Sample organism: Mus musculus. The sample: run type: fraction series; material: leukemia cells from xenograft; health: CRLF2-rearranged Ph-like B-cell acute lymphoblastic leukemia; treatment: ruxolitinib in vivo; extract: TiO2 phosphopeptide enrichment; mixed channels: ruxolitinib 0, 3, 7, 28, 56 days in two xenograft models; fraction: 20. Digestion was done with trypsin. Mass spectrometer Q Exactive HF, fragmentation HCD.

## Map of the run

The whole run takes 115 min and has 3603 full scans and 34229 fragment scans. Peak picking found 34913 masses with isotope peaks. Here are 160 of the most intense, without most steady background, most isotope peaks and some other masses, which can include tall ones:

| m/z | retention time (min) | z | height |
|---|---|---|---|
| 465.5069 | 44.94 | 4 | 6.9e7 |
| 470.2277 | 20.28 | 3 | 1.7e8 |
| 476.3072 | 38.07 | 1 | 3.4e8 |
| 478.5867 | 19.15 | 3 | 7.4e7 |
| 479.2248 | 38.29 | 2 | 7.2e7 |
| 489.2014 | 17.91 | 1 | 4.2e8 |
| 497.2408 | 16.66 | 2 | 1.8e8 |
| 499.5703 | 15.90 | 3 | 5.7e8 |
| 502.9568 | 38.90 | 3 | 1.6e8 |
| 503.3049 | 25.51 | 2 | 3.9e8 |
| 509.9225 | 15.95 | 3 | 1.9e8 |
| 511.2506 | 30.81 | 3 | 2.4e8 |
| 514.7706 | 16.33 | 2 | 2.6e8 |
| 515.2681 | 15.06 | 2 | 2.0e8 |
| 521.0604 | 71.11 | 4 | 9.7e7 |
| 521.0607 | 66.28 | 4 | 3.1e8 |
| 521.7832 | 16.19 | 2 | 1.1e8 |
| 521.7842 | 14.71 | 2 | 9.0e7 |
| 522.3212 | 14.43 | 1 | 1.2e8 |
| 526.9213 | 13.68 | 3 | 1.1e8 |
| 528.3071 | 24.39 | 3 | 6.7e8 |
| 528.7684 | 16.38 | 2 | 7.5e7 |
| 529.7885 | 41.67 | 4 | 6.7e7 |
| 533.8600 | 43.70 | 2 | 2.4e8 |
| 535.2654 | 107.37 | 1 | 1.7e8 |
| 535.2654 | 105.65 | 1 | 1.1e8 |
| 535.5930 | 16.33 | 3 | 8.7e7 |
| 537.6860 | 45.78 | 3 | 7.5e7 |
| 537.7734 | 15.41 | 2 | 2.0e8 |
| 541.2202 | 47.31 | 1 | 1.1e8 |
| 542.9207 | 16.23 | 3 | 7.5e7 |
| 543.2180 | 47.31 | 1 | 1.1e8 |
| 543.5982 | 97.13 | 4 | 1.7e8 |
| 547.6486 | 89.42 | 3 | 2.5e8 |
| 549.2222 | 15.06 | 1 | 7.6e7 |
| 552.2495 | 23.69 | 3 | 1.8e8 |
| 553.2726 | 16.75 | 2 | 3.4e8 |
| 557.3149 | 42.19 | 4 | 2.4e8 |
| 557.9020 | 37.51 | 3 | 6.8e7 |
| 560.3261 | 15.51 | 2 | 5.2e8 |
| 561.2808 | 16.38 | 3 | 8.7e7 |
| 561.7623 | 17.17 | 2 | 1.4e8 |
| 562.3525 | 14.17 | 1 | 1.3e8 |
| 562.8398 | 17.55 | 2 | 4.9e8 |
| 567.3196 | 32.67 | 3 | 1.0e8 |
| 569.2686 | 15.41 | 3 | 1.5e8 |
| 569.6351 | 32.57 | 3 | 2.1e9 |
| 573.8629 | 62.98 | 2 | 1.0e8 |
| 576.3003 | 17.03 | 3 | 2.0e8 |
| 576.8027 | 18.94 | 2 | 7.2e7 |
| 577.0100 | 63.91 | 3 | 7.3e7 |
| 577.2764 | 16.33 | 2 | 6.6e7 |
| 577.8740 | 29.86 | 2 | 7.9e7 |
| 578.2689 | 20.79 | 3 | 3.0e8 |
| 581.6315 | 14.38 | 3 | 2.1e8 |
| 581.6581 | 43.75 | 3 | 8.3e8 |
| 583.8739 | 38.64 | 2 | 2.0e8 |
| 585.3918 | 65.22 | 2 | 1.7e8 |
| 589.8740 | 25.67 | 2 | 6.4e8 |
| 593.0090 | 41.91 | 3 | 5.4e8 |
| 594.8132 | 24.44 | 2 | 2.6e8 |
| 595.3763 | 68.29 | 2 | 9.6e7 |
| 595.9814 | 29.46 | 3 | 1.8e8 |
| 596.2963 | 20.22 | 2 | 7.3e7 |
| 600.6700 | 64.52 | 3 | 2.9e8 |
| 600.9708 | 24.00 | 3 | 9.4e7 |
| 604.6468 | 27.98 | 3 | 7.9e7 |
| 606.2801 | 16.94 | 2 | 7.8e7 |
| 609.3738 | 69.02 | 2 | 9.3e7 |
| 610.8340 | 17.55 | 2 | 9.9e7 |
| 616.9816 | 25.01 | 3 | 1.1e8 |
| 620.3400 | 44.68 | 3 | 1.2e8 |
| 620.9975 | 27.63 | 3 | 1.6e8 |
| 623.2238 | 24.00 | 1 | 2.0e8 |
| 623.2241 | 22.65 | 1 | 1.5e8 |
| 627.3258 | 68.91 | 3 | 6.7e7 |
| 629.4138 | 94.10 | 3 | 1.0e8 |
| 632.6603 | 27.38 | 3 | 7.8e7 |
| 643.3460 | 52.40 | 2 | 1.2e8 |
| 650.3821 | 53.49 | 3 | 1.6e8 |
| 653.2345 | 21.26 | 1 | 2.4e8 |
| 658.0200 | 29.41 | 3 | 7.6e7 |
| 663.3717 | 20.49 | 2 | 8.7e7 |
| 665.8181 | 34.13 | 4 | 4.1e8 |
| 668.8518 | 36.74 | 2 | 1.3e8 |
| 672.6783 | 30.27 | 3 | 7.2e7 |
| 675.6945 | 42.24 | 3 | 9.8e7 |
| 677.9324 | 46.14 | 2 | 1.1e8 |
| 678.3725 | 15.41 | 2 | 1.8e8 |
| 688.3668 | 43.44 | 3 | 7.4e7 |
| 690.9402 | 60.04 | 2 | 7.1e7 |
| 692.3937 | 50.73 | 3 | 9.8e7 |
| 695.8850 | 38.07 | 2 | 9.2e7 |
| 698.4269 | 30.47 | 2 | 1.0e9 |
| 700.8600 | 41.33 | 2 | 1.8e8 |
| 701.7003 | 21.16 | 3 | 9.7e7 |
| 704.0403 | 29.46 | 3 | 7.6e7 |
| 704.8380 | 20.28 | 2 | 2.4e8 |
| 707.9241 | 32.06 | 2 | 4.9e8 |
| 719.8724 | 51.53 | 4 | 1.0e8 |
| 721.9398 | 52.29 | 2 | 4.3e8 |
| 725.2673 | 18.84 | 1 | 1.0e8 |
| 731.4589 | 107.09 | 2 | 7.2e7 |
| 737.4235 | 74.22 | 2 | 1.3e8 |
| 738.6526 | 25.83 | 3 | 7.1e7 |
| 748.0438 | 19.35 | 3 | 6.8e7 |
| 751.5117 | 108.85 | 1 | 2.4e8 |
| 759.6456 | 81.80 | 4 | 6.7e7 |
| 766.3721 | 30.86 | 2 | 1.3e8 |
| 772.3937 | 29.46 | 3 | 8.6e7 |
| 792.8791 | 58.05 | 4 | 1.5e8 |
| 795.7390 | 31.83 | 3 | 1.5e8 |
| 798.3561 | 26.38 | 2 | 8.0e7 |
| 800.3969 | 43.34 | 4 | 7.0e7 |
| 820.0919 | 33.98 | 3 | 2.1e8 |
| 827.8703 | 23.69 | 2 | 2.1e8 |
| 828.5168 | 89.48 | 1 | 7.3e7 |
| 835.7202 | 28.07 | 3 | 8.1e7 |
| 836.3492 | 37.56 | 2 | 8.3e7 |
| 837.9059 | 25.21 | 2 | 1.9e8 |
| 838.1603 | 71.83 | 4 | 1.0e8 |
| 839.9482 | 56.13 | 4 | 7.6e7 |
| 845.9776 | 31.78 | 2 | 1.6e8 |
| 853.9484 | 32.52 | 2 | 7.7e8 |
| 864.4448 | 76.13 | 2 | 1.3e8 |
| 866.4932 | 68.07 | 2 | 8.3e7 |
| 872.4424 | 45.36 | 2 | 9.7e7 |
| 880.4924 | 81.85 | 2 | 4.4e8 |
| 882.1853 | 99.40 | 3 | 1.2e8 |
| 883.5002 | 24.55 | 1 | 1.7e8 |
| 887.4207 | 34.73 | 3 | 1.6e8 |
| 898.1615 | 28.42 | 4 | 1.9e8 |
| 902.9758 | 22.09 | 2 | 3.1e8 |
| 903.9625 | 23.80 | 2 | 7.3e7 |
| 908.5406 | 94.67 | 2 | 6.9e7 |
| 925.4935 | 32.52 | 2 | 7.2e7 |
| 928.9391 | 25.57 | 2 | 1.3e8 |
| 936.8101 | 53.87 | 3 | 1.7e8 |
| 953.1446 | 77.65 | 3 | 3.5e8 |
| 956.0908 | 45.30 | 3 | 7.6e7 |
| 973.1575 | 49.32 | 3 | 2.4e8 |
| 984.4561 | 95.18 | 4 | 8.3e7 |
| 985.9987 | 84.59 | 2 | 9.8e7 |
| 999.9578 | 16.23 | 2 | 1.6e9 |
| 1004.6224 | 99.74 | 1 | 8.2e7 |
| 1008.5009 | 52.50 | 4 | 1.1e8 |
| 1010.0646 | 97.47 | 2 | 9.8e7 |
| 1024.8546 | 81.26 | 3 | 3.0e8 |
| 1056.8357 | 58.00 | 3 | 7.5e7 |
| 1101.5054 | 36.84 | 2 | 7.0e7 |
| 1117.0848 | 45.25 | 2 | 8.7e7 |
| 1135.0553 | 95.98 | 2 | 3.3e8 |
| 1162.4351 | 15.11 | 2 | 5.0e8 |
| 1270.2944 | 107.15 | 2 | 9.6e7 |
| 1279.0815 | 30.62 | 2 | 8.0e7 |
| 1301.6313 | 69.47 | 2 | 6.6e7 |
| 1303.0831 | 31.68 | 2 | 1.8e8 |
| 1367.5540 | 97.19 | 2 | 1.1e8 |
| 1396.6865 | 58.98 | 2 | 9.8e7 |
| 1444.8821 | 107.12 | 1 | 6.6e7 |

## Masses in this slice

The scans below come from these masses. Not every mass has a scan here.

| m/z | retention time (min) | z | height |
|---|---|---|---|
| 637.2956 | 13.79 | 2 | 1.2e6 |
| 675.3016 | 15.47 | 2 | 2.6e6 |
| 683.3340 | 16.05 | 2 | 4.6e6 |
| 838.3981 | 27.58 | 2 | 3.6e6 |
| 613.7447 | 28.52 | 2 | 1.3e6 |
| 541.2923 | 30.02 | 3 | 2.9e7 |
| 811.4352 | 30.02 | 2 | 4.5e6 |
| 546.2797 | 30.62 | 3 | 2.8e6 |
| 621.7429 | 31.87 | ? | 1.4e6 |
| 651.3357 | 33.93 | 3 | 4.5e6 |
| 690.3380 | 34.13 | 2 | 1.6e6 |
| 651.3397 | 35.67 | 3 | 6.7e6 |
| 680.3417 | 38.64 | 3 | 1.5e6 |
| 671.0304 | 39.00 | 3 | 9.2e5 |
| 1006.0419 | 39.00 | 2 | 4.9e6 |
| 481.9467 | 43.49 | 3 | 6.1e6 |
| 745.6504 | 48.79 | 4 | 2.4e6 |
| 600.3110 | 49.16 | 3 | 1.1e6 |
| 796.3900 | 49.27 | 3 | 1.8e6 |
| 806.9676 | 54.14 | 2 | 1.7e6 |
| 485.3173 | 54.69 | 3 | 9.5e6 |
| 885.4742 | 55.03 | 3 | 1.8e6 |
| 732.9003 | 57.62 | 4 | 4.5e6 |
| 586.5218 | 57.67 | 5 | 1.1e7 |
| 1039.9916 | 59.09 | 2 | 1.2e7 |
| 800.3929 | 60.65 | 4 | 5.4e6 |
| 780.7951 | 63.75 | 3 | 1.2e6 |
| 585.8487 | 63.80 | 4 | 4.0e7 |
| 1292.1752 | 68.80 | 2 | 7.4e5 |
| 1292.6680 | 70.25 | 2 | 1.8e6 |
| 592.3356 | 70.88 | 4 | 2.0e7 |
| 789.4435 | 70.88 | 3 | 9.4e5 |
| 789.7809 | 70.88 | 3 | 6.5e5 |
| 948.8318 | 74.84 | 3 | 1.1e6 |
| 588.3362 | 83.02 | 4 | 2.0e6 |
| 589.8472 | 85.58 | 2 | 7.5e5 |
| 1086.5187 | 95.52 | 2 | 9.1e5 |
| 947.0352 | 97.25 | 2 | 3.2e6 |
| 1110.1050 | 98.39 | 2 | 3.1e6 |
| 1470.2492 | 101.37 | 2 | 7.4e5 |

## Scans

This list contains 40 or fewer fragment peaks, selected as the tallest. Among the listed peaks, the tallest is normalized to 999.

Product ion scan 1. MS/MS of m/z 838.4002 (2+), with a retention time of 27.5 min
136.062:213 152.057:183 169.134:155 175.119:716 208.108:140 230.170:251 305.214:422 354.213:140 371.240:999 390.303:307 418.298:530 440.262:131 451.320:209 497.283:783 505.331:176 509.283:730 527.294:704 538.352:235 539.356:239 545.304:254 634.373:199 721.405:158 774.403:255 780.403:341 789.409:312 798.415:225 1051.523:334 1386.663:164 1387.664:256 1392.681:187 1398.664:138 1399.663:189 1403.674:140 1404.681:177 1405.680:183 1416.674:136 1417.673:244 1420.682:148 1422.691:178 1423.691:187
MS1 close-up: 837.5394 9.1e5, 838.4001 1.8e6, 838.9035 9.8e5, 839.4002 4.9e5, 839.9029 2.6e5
Peak assignments: -
Proposed sequence: no peptide assigned

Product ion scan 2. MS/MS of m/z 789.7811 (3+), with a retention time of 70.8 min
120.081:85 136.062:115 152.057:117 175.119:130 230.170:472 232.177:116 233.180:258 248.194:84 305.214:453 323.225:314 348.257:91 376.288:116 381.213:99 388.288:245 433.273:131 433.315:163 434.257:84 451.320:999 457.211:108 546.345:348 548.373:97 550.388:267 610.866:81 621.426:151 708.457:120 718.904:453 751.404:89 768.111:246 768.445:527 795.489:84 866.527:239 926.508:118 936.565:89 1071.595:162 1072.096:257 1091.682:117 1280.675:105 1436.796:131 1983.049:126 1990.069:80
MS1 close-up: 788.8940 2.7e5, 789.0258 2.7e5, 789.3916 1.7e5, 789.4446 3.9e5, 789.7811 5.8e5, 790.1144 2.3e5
Peak assignments: 451.32: y1, 768.45: precursor-CH4SO(3+) 13C, 305.21: whole tag, 550.39: y2, 768.11: precursor-CH4SO(3+), 866.53: y6, 621.43: y3, 1436.80: b7-CH4SO, 708.46: y4, 1091.68: b4-CH4SO, 795.49: y5
Proposed sequence: [+304.2071]-RK[+304.2071]M[+15.9949]DETDASSAVK[+304.2071] selected as M+1
Assignment confidence: confident, 99%

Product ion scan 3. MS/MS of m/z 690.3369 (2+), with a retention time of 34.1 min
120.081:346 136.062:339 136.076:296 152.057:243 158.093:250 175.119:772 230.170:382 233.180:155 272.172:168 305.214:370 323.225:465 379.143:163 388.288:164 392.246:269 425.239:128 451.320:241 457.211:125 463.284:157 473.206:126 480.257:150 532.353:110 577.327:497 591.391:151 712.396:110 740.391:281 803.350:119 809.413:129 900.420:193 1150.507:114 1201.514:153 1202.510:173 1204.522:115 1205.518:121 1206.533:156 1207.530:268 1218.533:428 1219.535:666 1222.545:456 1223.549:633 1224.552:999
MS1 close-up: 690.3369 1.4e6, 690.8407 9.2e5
Peak assignments: 175.12: y1, 577.33: b3, 305.21: whole tag, 120.08: immonium F, 136.08: immonium Y, 740.39: b4, 392.25: b1, 158.09: y1-NH3, 900.42: b5, 379.14: C[+57.0215]FA internal, 463.28: b2, 480.26: y4, 803.35: y6, 712.40: a4
Proposed sequence: [+304.2071]-SANYC[+57.0215]FASR
Assignment confidence: confident, 99%

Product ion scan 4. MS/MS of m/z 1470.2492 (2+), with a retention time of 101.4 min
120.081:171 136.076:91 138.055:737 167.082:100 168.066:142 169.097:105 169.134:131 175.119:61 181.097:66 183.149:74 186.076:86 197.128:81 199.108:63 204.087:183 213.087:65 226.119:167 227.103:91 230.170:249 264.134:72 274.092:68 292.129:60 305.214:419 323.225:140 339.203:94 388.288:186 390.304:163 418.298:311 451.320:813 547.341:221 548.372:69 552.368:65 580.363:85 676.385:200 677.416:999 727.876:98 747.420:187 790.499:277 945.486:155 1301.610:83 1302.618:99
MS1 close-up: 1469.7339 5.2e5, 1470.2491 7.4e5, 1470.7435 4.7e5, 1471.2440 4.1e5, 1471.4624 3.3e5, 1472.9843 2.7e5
Peak assignments: 677.42: y3, 451.32: y1, 305.21: whole tag, 418.30: b1, 790.50: y4, 547.34: b2, 676.39: b3, 747.42: b4, 120.08: immonium F, 226.12: PQ internal, 390.30: a1, 945.49: b6-CH4SO, 339.20: PQL internal, 227.10: PE internal, 580.36: y2, 199.11: PE-CO internal
Proposed sequence: [+304.2071]-IEEAM[+15.9949]DGSET[+79.9663]PQLFTVLPEK[+304.2071] selected as M+1
Assignment confidence: possible, 40%
Could also be: [+304.2071]-IEEAM[+15.9949]DGSETPQLFT[+79.9663]VLPEK[+304.2071] selected as M+1 - unlikely, 20%; [+304.2071]-IEEAM[+15.9949]DGS[+79.9663]ETPQLFTVLPEK[+304.2071] selected as M+1 - unlikely, 20%
Positional isomers that this scan does not fully resolve.

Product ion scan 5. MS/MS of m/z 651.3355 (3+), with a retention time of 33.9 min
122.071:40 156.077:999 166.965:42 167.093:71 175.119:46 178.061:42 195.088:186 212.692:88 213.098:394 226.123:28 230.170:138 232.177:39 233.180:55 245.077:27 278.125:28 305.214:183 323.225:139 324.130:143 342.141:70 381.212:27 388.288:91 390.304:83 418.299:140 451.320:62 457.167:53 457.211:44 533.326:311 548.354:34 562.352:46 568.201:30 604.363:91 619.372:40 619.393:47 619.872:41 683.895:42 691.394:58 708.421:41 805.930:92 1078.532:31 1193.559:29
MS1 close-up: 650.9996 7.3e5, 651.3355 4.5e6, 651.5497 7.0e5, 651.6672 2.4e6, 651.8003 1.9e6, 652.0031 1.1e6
Peak assignments: 156.08: y1, 213.10: y2, 533.33: b2, 195.09: y2-H2O, 305.21: whole tag, 324.13: y3-H2O, 418.30: b1, 805.93: b9(2+), 604.36: b3, 390.30: a1, 342.14: y3, 691.39: b4, 457.17: y4, 562.35: b5(2+), 683.90: b7(2+), 619.87: b6(2+) 13C, 619.37: b6(2+), 568.20: y5-H2O, 245.08: ED internal
Proposed sequence: [+304.2071]-IDASK[+304.2071]NEEDEGH
Assignment confidence: confident, 99%

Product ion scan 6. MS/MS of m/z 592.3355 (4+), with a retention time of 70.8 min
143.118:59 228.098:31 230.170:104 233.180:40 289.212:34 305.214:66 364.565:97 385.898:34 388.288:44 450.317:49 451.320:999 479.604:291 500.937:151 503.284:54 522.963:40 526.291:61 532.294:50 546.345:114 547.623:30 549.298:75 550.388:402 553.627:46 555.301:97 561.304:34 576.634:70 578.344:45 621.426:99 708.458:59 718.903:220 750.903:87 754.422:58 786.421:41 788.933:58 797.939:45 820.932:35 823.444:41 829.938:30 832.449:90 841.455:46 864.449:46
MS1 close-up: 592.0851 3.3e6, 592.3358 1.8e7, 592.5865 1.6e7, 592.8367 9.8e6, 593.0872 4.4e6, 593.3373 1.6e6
Peak assignments: 451.32: y1, 550.39: y2, 500.94: b7(3+), 621.43: y3, 750.90: b7(2+), 305.21: whole tag, 708.46: y4, 553.63: b9(3+), 864.45: b10-H2O(2+), 578.34: b4(2+), 786.42: b8(2+), 820.93: b9-H2O(2+), 385.90: b4(3+), 829.94: b9(2+)
Proposed sequence: [+304.2071]-RK[+304.2071]M[+15.9949]DETDASSAVK[+304.2071]
Assignment confidence: confident, 99%

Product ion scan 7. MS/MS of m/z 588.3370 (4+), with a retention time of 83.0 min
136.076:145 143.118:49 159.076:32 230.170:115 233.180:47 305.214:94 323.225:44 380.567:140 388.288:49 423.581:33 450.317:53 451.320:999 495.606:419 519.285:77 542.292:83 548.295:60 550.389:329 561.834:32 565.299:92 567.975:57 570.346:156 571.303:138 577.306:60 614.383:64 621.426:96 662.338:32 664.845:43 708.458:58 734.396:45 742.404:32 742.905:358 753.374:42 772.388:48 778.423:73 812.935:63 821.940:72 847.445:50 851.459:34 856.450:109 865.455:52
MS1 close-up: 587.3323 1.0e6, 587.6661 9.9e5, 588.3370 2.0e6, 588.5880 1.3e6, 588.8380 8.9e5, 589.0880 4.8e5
Relative to scan 6, this peptide measures about 15.99 Da lighter. Recurring here: that scan's y1, y2, y3 and y4. Moved by the same mass, divided by the ion's charge: that scan's b4(2+) to 570.35, b4(3+) to 380.57, b7(2+) to 742.91, b7(3+) to 495.61, b8(2+) to 778.42.
Peak assignments: 451.32: y1, 495.61: b7(3+), 742.91: b7(2+), 550.39: y2, 570.35: b4(2+), 380.57: b4(3+), 856.45: b10-H2O(2+), 621.43: y3, 305.21: whole tag, 519.29: b8(3+), 778.42: b8(2+), 821.94: b9(2+), 812.94: b9-H2O(2+), 577.31: b10(3+), 548.30: b9(3+), 708.46: y4, 865.46: b10(2+), 734.40: b7-NH3(2+), 423.58: b5(3+), 561.83: b4-NH3(2+), 159.08: AS internal
Proposed sequence: [+304.2071]-RK[+304.2071]MDETDASSAVK[+304.2071]
Assignment confidence: confident, 99%

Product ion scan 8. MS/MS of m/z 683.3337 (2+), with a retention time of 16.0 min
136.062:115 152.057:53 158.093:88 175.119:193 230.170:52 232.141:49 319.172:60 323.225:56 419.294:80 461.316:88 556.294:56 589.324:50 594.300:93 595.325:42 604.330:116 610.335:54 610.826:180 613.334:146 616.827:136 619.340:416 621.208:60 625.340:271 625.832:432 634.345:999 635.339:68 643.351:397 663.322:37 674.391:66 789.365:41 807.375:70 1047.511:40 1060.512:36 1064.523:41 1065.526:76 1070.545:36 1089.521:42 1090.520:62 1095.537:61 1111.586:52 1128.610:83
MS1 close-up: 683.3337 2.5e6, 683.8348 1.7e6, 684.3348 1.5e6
Peak assignments: 634.35: precursor-H3PO4(2+), 175.12: y1, 594.30: y5, 461.32: b1, 158.09: y1-NH3, 807.38: y8-H3PO4, 674.39: b4-H3PO4, 319.17: y3, 232.14: y2, 663.32: y6-H3PO4
Proposed sequence: [+304.2071]-RGSS[+79.9663]FQSGR
Assignment confidence: probable, 90%
Could also be: [+304.2071]-RGS[+79.9663]SFQSGR - unlikely, 10%
Positional isomers that this scan does not fully resolve.

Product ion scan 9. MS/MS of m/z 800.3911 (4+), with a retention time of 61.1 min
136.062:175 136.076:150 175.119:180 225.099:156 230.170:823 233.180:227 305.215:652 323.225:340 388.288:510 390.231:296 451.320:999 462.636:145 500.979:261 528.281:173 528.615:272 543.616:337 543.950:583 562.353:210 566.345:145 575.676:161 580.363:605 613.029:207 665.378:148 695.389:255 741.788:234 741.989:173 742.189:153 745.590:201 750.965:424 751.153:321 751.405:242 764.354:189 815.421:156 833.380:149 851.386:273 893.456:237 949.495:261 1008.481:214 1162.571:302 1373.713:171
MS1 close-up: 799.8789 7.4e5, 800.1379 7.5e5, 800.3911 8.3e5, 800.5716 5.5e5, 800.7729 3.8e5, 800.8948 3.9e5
Peak assignments: 451.32: y1, 305.22: whole tag, 580.36: y2, 750.97: b5(2+), 500.98: b5(3+), 695.39: y3, 893.46: y5-H3PO4, 1008.48: y6-H3PO4, 562.35: y2-H2O, 575.68: b7(3+), 462.64: b4(3+)
Proposed sequence: [+304.2071]-TK[+304.2071]K[+304.2071]DDSHS[+79.9663]AEDS[+79.9663]EDEK[+304.2071] selected as M+1
Assignment confidence: likely, 65%
Could also be: [+304.2071]-TK[+304.2071]K[+304.2071]DDS[+79.9663]HSAEDS[+79.9663]EDEK[+304.2071] selected as M+1 - unlikely, 30%
Positional isomers that this scan does not fully resolve.

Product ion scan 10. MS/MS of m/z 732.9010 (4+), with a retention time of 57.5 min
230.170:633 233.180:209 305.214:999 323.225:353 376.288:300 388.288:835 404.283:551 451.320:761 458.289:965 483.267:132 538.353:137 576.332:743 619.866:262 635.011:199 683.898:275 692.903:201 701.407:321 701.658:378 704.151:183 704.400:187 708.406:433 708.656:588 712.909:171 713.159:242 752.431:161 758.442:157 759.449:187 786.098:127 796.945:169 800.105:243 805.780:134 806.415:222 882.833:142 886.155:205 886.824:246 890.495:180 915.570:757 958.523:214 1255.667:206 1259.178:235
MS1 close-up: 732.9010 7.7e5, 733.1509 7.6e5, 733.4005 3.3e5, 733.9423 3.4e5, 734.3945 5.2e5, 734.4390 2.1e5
Peak assignments: 305.21: whole tag, 458.29: y5(2+), 451.32: y1, 915.57: y5, 576.33: b3, 404.28: b1, 376.29: a1, 683.90: y9-H3PO4(2+), 619.87: b6(2+), 806.42: b5, 958.52: b12-H3PO4(2+), 796.95: y11-H3PO4(2+)
Proposed sequence: [+304.2071]-VGDTEK[+304.2071]PEPERS[+79.9663]PPNRK[+304.2071]
Assignment confidence: probable, 90%

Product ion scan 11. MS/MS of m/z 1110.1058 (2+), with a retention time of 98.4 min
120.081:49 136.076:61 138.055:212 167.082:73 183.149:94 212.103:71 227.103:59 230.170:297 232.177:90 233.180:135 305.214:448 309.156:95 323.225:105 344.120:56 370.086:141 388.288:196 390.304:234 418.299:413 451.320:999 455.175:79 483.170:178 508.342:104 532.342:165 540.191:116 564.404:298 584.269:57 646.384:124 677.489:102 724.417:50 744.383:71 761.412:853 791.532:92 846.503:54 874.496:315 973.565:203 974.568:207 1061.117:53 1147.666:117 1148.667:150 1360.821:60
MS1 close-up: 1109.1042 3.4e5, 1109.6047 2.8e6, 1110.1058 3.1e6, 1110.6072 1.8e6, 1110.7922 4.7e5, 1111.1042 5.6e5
Peak assignments: 451.32: y1, 761.41: b4, 305.21: whole tag, 418.30: b1, 874.50: b5, 564.40: y2, 390.30: a1, 974.57: b6 13C, 973.57: b6, 532.34: b2, 1148.67: y8-H3PO4 13C, 646.38: b3, 1147.67: y8-H3PO4, 677.49: y3, 791.53: y4, 744.38: b4-NH3, 344.12: NND internal, 846.50: a5
Proposed sequence: [+304.2071]-LNNDLVGS[+79.9663]TENLLK[+304.2071] selected as M+1
Assignment confidence: likely, 65%
Could also be: [+304.2071]-LNNDLVGST[+79.9663]ENLLK[+304.2071] selected as M+1 - unlikely, 35%
Positional isomers that this scan does not fully resolve.

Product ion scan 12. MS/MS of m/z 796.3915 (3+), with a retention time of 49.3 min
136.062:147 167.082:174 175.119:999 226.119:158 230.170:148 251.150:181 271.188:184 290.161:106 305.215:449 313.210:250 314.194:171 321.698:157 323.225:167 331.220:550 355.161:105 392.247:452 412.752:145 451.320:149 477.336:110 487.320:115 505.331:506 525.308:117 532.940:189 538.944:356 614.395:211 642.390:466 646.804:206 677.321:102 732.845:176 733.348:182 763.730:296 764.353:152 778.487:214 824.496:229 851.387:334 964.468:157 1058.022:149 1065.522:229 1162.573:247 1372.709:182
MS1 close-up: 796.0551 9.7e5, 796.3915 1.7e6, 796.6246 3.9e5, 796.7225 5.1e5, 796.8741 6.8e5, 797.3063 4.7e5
Peak assignments: -
Proposed sequence: none found

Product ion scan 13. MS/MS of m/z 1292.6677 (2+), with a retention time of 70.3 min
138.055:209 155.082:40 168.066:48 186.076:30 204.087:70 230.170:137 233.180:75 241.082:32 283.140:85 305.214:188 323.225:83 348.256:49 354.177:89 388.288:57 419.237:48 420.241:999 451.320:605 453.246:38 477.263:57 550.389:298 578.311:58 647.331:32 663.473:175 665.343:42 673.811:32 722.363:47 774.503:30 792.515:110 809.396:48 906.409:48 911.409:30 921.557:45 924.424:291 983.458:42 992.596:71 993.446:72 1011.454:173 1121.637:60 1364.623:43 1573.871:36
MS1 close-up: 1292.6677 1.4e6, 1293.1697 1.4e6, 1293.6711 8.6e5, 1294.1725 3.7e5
Peak assignments: 420.24: b1, 451.32: y1, 550.39: y2, 924.42: b7, 305.21: whole tag, 663.47: y3, 1011.45: b8, 792.52: y4, 354.18: PGQA internal, 283.14: PGQ internal, 993.45: b8-H2O, 992.60: y6, 1121.64: y7, 578.31: b3, 477.26: b2, 809.40: b6, 906.41: b7-H2O, 722.36: b5, 921.56: y5, 1364.62: b12, 665.34: b4, 983.46: a8, 155.08: PG internal, 453.25: PGQAV internal, 1573.87: y12, 647.33: b4-H2O, 774.50: y4-H2O
Proposed sequence: [+304.2071]-N[+0.9840]GTSGSDSPGQAVEAEEIVK[+304.2071]
Assignment confidence: confident, 99%

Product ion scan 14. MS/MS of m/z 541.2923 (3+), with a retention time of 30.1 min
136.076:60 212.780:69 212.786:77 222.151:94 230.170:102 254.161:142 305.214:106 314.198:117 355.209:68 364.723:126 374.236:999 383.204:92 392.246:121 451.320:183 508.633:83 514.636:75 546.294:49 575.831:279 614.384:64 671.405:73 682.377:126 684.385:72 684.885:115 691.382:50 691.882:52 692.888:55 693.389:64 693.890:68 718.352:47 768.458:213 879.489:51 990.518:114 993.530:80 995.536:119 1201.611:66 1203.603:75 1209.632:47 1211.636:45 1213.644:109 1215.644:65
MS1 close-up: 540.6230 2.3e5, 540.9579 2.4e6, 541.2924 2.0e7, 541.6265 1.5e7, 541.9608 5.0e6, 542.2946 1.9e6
Peak assignments: 575.83: y7(2+), 768.46: y4, 451.32: y1, 314.20: b3-H3PO4(2+), 305.21: whole tag, 383.20: PRE internal, 508.63: precursor-H3PO4(3+), 671.41: y3, 614.38: y2, 136.08: immonium Y, 879.49: y5-H2O
Proposed sequence: [+304.2071]-S[+79.9663]PREPGYK[+304.2071]
Assignment confidence: confident, 99%

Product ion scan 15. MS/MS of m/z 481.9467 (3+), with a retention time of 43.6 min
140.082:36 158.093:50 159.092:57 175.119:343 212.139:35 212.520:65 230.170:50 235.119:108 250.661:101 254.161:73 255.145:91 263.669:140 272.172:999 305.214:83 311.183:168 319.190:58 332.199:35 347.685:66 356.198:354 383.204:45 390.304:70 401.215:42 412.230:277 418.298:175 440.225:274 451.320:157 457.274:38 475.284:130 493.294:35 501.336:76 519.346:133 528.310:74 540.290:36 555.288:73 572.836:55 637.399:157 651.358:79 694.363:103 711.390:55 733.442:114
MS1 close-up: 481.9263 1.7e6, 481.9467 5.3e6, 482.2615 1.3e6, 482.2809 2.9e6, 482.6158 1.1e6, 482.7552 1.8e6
Peak assignments: 272.17: y2, 356.20: y6(2+), 175.12: y1, 440.23: GPRE internal, 418.30: b1, 311.18: GPR internal, 519.35: b2, 733.44: b4, 694.36: y6-NH3, 255.15: y2-NH3, 305.21: whole tag, 501.34: b2-H2O, 254.16: y2-H2O, 390.30: a1, 347.69: y6-NH3(2+), 711.39: y6, 158.09: y1-NH3, 383.20: y3-H2O, 401.22: y3, 540.29: y4-NH3
Proposed sequence: [+304.2071]-ITVDGPREPR
Assignment confidence: confident, 99%

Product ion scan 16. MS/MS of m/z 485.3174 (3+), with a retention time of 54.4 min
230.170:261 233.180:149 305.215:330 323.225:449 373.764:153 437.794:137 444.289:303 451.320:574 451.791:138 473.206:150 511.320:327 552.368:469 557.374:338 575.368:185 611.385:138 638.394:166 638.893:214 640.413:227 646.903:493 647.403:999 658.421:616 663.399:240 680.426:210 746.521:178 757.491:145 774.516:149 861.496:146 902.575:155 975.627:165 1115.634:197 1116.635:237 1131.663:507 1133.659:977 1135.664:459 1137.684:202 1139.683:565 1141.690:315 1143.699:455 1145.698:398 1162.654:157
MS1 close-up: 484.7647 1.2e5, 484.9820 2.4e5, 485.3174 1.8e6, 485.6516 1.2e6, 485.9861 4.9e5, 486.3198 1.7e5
Peak assignments: 658.42: b3-NH3, 451.32: y1, 552.37: y2, 557.37: b2-NH3, 305.22: whole tag, 663.40: y3-NH3, 680.43: y3, 746.52: a4, 902.58: b5, 774.52: b4, 757.49: b4-NH3, 451.79: b5(2+)
Proposed sequence: [+304.2071]-RLTVQTK[+304.2071]
Assignment confidence: probable, 95%

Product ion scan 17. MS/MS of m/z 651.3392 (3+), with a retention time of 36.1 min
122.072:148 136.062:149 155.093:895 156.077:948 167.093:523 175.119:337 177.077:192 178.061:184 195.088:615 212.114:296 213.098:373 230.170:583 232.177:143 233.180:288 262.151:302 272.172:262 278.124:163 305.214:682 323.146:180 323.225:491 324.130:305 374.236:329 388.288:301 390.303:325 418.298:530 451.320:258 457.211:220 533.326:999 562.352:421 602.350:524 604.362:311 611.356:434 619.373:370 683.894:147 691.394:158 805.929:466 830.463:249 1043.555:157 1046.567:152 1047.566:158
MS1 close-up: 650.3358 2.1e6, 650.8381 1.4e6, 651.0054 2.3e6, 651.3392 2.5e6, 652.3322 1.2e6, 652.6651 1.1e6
Same precursor as scan 5, but 2 min later. Recurring here: scan 5's b3, b4, b5(2+), b6(2+), b7(2+), b9(2+), y1 and y2.
Peak assignments: 533.33: b2, 156.08: y1, 305.21: whole tag, 195.09: y2-H2O, 418.30: b1, 805.93: b9(2+), 562.35: b5(2+), 213.10: y2, 619.37: b6(2+), 390.30: a1, 604.36: b3, 324.13: y3-H2O, 691.39: b4, 683.89: b7(2+)
Proposed sequence: [+304.2071]-IDASK[+304.2071]NEEDEGH
Assignment confidence: probable, 90%

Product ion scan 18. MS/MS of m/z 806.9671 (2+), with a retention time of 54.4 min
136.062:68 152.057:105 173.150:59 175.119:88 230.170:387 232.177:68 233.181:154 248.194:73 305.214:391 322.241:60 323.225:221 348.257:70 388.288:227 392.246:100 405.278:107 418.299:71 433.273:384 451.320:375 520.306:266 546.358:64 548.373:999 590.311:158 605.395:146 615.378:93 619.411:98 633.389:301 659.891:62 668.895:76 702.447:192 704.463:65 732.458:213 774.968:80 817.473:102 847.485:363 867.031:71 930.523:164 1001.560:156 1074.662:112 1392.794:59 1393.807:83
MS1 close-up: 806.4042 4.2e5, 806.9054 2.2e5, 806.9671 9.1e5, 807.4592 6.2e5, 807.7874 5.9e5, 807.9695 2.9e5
Peak assignments: 548.37: y2, 305.21: whole tag, 433.27: b1, 451.32: y1, 847.49: b5, 633.39: b3, 520.31: b2, 732.46: b4, 702.45: y4-CH4SO, 930.52: b6-CH4SO, 1001.56: b7-CH4SO, 605.40: a3, 405.28: a1, 817.47: y5-CH4SO, 619.41: y3, 615.38: b3-H2O, 774.97: precursor-CH4SO(2+), 704.46: a4
Proposed sequence: [+304.2071]-QSLVDM[+15.9949]APK[+304.2071]
Assignment confidence: confident, 99%

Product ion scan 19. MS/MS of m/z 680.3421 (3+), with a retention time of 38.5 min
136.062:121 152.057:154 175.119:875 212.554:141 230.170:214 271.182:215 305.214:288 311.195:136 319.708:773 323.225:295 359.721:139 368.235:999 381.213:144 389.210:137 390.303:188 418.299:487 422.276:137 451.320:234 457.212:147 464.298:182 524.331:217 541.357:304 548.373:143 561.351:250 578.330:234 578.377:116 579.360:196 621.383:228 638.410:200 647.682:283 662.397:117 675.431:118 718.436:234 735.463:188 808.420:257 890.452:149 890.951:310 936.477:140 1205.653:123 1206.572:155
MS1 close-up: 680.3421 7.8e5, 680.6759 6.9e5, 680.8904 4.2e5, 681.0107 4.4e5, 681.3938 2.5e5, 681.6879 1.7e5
Peak assignments: 368.24: y6(2+), 175.12: y1, 319.71: y5(2+), 418.30: b1, 541.36: y4, 305.21: whole tag, 647.68: precursor-H3PO4(3+), 808.42: b4, 561.35: PPPIR internal, 578.33: b2, 718.44: y6-NH3, 621.38: y5-NH3, 524.33: y4-NH3, 271.18: y4(2+), 638.41: y5, 390.30: a1, 735.46: y6, 464.30: PPIR internal, 1206.57: b8-H3PO4, 936.48: b5, 359.72: y6-NH3(2+), 311.20: y5-NH3(2+)
Proposed sequence: [+304.2071]-IC[+57.0215]TEQSNS[+79.9663]PPPIRR
Assignment confidence: probable, 95%

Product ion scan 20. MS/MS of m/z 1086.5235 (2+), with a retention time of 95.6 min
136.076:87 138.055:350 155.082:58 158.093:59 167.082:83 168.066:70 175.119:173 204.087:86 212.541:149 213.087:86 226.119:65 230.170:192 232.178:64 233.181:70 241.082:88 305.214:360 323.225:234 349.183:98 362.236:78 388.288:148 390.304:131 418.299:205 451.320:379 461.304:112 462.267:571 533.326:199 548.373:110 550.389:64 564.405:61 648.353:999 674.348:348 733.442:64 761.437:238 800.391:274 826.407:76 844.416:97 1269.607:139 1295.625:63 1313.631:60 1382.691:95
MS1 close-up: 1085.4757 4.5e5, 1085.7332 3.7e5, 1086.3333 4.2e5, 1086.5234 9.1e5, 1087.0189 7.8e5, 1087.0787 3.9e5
Peak assignments: 648.35: b3, 462.27: y4, 305.21: whole tag, 674.35: y6, 761.44: b4, 418.30: b1, 533.33: b2, 175.12: y1, 390.30: a1, 349.18: y3, 844.42: y8-H3PO4, 213.09: PD internal, 733.44: a4, 1313.63: y13-H3PO4, 158.09: y1-NH3, 155.08: PG internal
Proposed sequence: [+304.2071]-IDDIPGLSDTS[+79.9663]PDLSSR
Assignment confidence: likely, 80%
Could also be: [+304.2071]-IDDIPGLSDT[+79.9663]SPDLSSR - unlikely, 15%
Positional isomers that this scan does not fully resolve.

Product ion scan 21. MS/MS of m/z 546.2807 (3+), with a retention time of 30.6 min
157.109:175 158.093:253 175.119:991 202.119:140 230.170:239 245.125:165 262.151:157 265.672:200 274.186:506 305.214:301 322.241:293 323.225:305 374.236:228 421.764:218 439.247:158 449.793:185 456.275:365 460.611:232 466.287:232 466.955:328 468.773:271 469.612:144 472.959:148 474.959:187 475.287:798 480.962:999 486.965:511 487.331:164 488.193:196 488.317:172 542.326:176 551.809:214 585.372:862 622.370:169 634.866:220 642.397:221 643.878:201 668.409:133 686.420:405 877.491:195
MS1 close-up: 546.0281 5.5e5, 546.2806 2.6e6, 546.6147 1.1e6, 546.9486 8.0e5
Peak assignments: 175.12: y1, 585.37: y5, 686.42: y6, 456.28: y8-H3PO4(2+), 305.21: whole tag, 158.09: y1-NH3, 421.76: y7(2+), 265.67: b2-H3PO4(2+), 157.11: y1-H2O, 488.32: y4, 245.13: y2-NH3, 262.15: y2, 668.41: y6-H2O
Proposed sequence: [+304.2071]-S[+79.9663]RS[+79.9663]RTPLISR
Assignment confidence: probable, 85%
Could also be: [+304.2071]-S[+79.9663]RSRT[+79.9663]PLISR - unlikely, 10%
Positional isomers that this scan does not fully resolve.

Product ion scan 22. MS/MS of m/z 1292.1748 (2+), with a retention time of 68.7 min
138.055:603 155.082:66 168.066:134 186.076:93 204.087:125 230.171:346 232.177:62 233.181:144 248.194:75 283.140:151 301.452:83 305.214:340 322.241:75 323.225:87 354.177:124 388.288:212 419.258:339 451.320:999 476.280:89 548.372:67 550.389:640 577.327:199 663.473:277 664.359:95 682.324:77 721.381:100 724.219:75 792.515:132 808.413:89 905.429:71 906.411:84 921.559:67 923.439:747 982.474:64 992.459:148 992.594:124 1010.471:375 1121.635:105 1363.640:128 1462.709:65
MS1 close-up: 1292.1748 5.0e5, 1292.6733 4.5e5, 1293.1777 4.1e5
Against scan 13, this peptide measures about 0.99 Da lighter. Shared peaks include that scan's y1, y2, y3, y4, y5, y6 and y7. Moved by the same mass: that scan's b1 to 419.26, b2 to 476.28, b3 to 577.33, b4 to 664.36, b5 to 721.38.
Peak assignments: 451.32: y1, 923.44: b7, 550.39: y2, 1010.47: b8, 305.21: whole tag, 419.26: b1, 663.47: y3, 577.33: b3, 283.14: PGQ internal, 992.46: b8-H2O, 792.52: y4, 1363.64: b12, 992.59: y6, 354.18: PGQA internal, 1121.64: y7, 721.38: b5, 664.36: b4, 808.41: b6, 476.28: b2, 906.41: b7-NH3, 905.43: b7-H2O, 921.56: y5, 155.08: PG internal, 1462.71: b13, 982.47: a8
Proposed sequence: [+304.2071]-NGTSGSDSPGQAVEAEEIVK[+304.2071]
Assignment confidence: confident, 99%

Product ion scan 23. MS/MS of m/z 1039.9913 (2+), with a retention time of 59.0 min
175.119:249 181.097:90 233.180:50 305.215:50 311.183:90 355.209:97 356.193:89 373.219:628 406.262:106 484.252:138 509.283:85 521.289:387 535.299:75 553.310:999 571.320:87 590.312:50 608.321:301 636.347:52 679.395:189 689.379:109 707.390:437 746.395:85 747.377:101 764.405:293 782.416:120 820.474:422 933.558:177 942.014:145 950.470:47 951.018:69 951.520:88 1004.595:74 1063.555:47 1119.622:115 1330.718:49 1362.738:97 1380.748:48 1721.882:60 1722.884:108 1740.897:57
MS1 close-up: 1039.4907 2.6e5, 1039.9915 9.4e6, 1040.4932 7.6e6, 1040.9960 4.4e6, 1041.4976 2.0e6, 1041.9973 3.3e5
Peak assignments: 553.31: y5-H3PO4, 373.22: y3, 707.39: b4, 820.47: b5, 521.29: b2, 608.32: b3, 175.12: y1, 679.40: a4, 933.56: b6, 1119.62: b8, 689.38: b4-H2O, 406.26: b1, 355.21: y3-H2O, 356.19: y3-NH3, 1004.60: b7, 590.31: b3-H2O, 305.22: whole tag, 1330.72: b10-H3PO4
Proposed sequence: [+304.2071]-TDSVIIADQT[+79.9663]PT[+79.9663]PTR
Assignment confidence: confident, 99%

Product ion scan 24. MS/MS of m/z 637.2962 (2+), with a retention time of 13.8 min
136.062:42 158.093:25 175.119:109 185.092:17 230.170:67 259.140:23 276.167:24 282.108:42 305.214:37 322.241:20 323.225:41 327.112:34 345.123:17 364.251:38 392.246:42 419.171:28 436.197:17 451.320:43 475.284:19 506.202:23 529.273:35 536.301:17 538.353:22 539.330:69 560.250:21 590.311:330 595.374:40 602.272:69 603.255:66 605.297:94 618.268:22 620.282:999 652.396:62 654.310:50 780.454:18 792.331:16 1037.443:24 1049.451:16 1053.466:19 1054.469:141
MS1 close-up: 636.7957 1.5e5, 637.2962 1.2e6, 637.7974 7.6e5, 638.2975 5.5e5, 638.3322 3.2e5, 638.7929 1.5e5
Peak assignments: 620.28: y5, 590.31: b3-CH4SO, 175.12: y1, 605.30: precursor-CH4SO(2+), 602.27: y5-H2O, 603.26: y5-NH3, 654.31: b3, 392.25: b1, 364.25: a1, 305.21: whole tag, 327.11: PSC[+57.0215]-H2O internal, 419.17: y3-NH3, 158.09: y1-NH3, 276.17: y2, 506.20: y4-NH3, 259.14: y2-NH3, 475.28: b2-CH4SO, 436.20: y3, 345.12: PSC[+57.0215] internal, 185.09: PS internal
Proposed sequence: [+304.2071]-SM[+15.9949]DPSC[+57.0215]TR
Assignment confidence: confident, 99%

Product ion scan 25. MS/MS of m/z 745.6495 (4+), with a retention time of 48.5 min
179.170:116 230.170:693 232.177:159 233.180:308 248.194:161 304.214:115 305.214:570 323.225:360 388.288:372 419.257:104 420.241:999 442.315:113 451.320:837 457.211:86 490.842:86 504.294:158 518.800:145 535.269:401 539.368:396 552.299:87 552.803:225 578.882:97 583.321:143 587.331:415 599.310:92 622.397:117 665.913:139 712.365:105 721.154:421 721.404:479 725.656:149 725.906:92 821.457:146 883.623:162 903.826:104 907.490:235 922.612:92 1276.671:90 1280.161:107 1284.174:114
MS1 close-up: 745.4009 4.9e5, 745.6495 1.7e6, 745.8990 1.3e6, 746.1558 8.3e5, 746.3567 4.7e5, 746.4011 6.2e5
Peak assignments: 420.24: b1, 451.32: y1, 305.21: whole tag, 721.40: b4, 883.62: y2, 442.32: y2(2+), 1280.16: y16(2+)
Proposed sequence: [+304.2071]-DSITT[+79.9663]WEILAVSLS[+79.9663]DK[+304.2071]K[+304.2071] selected as M+1
Assignment confidence: unlikely, 25%
Could also be: [+304.2071]-DSITTWEILAVS[+79.9663]LS[+79.9663]DK[+304.2071]K[+304.2071] selected as M+1 - unlikely, 10%; [+304.2071]-DSITT[+79.9663]WEILAVS[+79.9663]LSDK[+304.2071]K[+304.2071] selected as M+1 - unlikely, 10%
Positional isomers that this scan does not fully resolve.

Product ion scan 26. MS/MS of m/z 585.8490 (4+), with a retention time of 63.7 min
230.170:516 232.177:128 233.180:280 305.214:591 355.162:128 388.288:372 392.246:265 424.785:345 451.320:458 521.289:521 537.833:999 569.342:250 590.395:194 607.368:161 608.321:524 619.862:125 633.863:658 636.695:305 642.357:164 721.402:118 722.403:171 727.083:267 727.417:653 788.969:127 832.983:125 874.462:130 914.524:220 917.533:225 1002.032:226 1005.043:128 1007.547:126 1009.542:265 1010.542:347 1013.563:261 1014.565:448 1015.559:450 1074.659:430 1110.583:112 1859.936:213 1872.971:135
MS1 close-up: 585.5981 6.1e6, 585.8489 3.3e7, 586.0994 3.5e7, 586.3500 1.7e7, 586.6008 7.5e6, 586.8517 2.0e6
Peak assignments: 537.83: y6(2+), 633.86: b6(2+), 305.21: whole tag, 608.32: b3, 521.29: b2, 451.32: y1, 1074.66: y6, 424.79: y4(2+), 392.25: b1, 1013.56: PK[+304.2071]EPEQ internal, 569.34: b5(2+), 590.40: y2-NH3, 607.37: y10(3+), 355.16: PEQ internal
Proposed sequence: [+304.2071]-SESPK[+304.2071]EPEQLRK[+304.2071]
Assignment confidence: confident, 99%

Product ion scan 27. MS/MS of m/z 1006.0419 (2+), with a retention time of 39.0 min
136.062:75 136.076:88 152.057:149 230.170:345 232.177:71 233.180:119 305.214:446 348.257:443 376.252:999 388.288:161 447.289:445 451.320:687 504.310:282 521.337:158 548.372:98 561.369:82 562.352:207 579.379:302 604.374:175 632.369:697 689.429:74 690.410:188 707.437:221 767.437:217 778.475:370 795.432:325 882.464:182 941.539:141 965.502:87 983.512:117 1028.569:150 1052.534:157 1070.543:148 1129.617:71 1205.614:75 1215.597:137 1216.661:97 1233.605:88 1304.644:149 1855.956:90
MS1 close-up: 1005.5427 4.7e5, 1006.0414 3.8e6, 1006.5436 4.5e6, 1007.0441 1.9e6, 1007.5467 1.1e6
Peak assignments: 376.25: b1, 632.37: b4, 451.32: y1, 305.21: whole tag, 447.29: b2, 348.26: a1, 778.48: y4, 795.43: b5, 579.38: y2, 504.31: b3, 707.44: y3, 767.44: a5, 562.35: y2-NH3, 690.41: y3-NH3, 882.46: b6, 604.37: a4, 1052.53: b8-H2O, 1028.57: y6, 1304.64: b10, 1070.54: b8, 941.54: y5, 1215.60: b9-H2O, 983.51: b7, 1233.61: b9, 136.08: immonium Y, 965.50: b7-H2O, 561.37: y2-H2O, 1205.61: a9, 689.43: y3-H2O, 1129.62: y7
Proposed sequence: [+304.2071]-AAGQYSTSYAQQK[+304.2071]
Assignment confidence: confident, 99%

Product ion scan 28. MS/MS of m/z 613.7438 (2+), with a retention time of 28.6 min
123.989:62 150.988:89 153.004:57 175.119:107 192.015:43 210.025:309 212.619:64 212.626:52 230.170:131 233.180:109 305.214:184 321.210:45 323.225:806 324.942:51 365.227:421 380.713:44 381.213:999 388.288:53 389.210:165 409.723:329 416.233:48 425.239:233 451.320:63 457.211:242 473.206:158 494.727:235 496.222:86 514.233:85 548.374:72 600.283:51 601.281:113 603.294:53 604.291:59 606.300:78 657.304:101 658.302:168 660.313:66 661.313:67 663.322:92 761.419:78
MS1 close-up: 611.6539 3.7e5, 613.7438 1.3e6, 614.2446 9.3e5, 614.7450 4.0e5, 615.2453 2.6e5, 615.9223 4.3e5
Peak assignments: -
Proposed sequence: no peptide assigned

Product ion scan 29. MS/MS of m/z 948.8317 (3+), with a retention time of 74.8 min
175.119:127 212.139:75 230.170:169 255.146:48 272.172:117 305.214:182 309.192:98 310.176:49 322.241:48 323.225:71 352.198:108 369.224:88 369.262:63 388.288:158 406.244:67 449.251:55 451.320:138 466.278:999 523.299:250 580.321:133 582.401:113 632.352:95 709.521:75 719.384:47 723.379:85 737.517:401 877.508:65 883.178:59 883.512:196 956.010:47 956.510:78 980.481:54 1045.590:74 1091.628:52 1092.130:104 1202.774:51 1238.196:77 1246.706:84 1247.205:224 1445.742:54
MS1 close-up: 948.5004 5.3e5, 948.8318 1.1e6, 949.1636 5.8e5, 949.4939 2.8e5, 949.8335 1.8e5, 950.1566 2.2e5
Peak assignments: 466.28: y4, 737.52: b1, 523.30: y10-H3PO4(2+), 305.21: whole tag, 175.12: y1, 272.17: y2, 352.20: y3-NH3, 632.35: y6-H3PO4, 369.22: y3, 723.38: y14-H3PO4(2+), 709.52: a1, 1045.59: y10-H3PO4, 369.26: b1(2+), 449.25: y4-NH3, 1445.74: y14-H3PO4, 1202.77: b6-H3PO4, 255.15: y2-NH3, 719.38: y7-H3PO4
Proposed sequence: [+304.2071]-K[+304.2071]PLSVS[+79.9663]PSTDGLRSPS[+79.9663]PPPR selected as M+1
Assignment confidence: likely, 65%
Could also be: [+304.2071]-K[+304.2071]PLS[+79.9663]VSPSTDGLRSPS[+79.9663]PPPR selected as M+1 - unlikely, 15%; [+304.2071]-K[+304.2071]PLSVS[+79.9663]PSTDGLRS[+79.9663]PSPPPR selected as M+1 - unlikely, 10%
Positional isomers that this scan does not fully resolve.

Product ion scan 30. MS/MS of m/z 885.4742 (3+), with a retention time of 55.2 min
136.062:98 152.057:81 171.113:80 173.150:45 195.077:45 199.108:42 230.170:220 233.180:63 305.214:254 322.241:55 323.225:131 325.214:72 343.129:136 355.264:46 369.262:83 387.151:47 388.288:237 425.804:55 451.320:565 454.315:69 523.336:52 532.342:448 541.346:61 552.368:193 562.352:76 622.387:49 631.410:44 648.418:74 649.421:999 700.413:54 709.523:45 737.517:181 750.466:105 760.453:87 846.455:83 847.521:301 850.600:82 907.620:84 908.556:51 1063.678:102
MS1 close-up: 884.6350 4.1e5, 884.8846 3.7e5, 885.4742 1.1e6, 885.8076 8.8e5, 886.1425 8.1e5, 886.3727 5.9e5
Peak assignments: 649.42: y3, 451.32: y1, 532.34: b5-H3PO4(2+), 847.52: y5, 305.21: whole tag, 552.37: y2, 737.52: b1, 750.47: y4, 1063.68: b5-H3PO4, 907.62: b3, 369.26: b1(2+), 850.60: b2, 171.11: LG internal, 325.21: y3(2+), 454.32: b3(2+), 425.80: b2(2+), 709.52: a1, 631.41: y3-H2O, 199.11: PT internal
Proposed sequence: [+304.2071]-K[+304.2071]LGSS[+79.9663]PTSSC[+57.0215]NPTPTK[+304.2071]
Assignment confidence: likely, 75%
Could also be: [+304.2071]-K[+304.2071]LGS[+79.9663]SPTSSC[+57.0215]NPTPTK[+304.2071] - unlikely, 10%
Positional isomers that this scan does not fully resolve.

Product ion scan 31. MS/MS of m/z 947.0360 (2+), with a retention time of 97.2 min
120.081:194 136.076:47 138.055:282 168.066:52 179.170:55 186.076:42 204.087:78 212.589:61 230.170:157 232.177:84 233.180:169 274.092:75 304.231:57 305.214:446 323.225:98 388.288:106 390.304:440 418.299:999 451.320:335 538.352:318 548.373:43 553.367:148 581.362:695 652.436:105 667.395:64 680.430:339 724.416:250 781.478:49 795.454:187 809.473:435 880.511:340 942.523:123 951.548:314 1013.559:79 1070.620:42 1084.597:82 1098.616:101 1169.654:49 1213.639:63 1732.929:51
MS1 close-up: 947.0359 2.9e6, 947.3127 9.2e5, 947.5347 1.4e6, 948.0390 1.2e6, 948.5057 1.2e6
Peak assignments: 418.30: b1, 581.36: b2, 305.21: whole tag, 390.30: a1, 809.47: b4, 880.51: b5, 680.43: b3, 451.32: y1, 538.35: y2, 951.55: b6, 724.42: y4, 120.08: immonium F, 795.45: y5, 553.37: a2, 942.52: y6, 652.44: a3, 1098.62: b7, 1084.60: y8, 1013.56: y7, 667.40: y3, 1213.64: y9, 781.48: a4, 1169.65: b8, 136.08: immonium Y, 1070.62: a7
Proposed sequence: [+304.2071]-LYVEAAFAGESK[+304.2071]
Assignment confidence: confident, 99%

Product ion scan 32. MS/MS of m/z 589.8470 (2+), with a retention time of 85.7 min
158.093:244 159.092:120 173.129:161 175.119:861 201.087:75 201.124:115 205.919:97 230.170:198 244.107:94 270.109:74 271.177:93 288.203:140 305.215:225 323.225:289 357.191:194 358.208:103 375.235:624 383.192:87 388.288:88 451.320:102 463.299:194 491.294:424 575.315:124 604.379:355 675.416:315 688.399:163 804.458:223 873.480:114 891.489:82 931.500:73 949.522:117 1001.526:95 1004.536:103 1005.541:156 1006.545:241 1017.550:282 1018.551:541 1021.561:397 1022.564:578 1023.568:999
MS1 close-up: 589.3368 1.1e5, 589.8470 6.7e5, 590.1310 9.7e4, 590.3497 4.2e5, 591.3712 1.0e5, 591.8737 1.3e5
Peak assignments: 175.12: y1, 375.24: y3, 491.29: b1, 604.38: b2, 675.42: b3, 158.09: y1-NH3, 305.22: whole tag, 804.46: b4, 463.30: a1, 688.40: y6, 173.13: SI-CO internal, 288.20: y2, 575.32: y5, 159.09: immonium W, 201.12: SI internal, 873.48: b5-H2O, 358.21: y3-NH3, 271.18: y2-NH3, 891.49: b5, 201.09: AE internal
Proposed sequence: [+304.2071]-WLAESIR
Assignment confidence: confident, 99%

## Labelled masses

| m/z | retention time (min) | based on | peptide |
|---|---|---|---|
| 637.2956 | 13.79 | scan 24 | [+304.2071]-SM[+15.9949]DPSC[+57.0215]TR |
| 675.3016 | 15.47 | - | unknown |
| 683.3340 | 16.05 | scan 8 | [+304.2071]-RGSS[+79.9663]FQSGR (site uncertain) |
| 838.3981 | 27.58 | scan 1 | unknown |
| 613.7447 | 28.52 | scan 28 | unknown |
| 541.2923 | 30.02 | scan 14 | [+304.2071]-S[+79.9663]PREPGYK[+304.2071] |
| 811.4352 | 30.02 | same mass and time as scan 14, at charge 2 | [+304.2071]-S[+79.9663]PREPGYK[+304.2071] |
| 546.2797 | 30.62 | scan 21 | [+304.2071]-S[+79.9663]RS[+79.9663]RTPLISR (site uncertain) |
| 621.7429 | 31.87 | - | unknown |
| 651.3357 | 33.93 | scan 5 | [+304.2071]-IDASK[+304.2071]NEEDEGH |
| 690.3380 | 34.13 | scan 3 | [+304.2071]-SANYC[+57.0215]FASR |
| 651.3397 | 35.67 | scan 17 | [+304.2071]-IDASK[+304.2071]NEEDEGH |
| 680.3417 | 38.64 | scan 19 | [+304.2071]-IC[+57.0215]TEQSNS[+79.9663]PPPIRR |
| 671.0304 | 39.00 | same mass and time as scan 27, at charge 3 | [+304.2071]-AAGQYSTSYAQQK[+304.2071] |
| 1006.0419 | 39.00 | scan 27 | [+304.2071]-AAGQYSTSYAQQK[+304.2071] |
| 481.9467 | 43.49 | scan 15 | [+304.2071]-ITVDGPREPR |
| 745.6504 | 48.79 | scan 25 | [+304.2071]-DSITT[+79.9663]WEILAVSLS[+79.9663]DK[+304.2071]K[+304.2071] selected as M+1 (only a guess) |
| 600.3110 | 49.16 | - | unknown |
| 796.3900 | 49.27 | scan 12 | unknown |
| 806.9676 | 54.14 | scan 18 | [+304.2071]-QSLVDM[+15.9949]APK[+304.2071] |
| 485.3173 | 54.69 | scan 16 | [+304.2071]-RLTVQTK[+304.2071] |
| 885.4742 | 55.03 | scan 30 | [+304.2071]-K[+304.2071]LGSS[+79.9663]PTSSC[+57.0215]NPTPTK[+304.2071] (site uncertain) |
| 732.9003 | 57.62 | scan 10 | [+304.2071]-VGDTEK[+304.2071]PEPERS[+79.9663]PPNRK[+304.2071] |
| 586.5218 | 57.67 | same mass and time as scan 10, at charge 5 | [+304.2071]-VGDTEK[+304.2071]PEPERS[+79.9663]PPNRK[+304.2071] |
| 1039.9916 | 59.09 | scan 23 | [+304.2071]-TDSVIIADQT[+79.9663]PT[+79.9663]PTR |
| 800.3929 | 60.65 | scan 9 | [+304.2071]-TK[+304.2071]K[+304.2071]DDSHS[+79.9663]AEDS[+79.9663]EDEK[+304.2071] selected as M+1 (site uncertain) |
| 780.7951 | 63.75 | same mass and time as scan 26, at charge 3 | [+304.2071]-SESPK[+304.2071]EPEQLRK[+304.2071] |
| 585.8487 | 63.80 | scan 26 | [+304.2071]-SESPK[+304.2071]EPEQLRK[+304.2071] |
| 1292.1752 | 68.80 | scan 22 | [+304.2071]-NGTSGSDSPGQAVEAEEIVK[+304.2071] |
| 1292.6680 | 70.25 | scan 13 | [+304.2071]-N[+0.9840]GTSGSDSPGQAVEAEEIVK[+304.2071] |
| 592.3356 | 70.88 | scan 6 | [+304.2071]-RK[+304.2071]M[+15.9949]DETDASSAVK[+304.2071] |
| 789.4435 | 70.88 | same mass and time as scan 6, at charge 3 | [+304.2071]-RK[+304.2071]M[+15.9949]DETDASSAVK[+304.2071] |
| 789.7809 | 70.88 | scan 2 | [+304.2071]-RK[+304.2071]M[+15.9949]DETDASSAVK[+304.2071] selected as M+1 |
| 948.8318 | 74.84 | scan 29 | [+304.2071]-K[+304.2071]PLSVS[+79.9663]PSTDGLRSPS[+79.9663]PPPR selected as M+1 (site uncertain) |
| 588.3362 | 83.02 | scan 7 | [+304.2071]-RK[+304.2071]MDETDASSAVK[+304.2071] |
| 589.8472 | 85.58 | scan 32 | [+304.2071]-WLAESIR |
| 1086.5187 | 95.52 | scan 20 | [+304.2071]-IDDIPGLSDTS[+79.9663]PDLSSR (site uncertain) |
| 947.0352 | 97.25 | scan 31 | [+304.2071]-LYVEAAFAGESK[+304.2071] |
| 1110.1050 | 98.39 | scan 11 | [+304.2071]-LNNDLVGS[+79.9663]TENLLK[+304.2071] selected as M+1 (site uncertain) |
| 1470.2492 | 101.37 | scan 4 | [+304.2071]-IEEAM[+15.9949]DGSET[+79.9663]PQLFTVLPEK[+304.2071] selected as M+1 (only a guess) |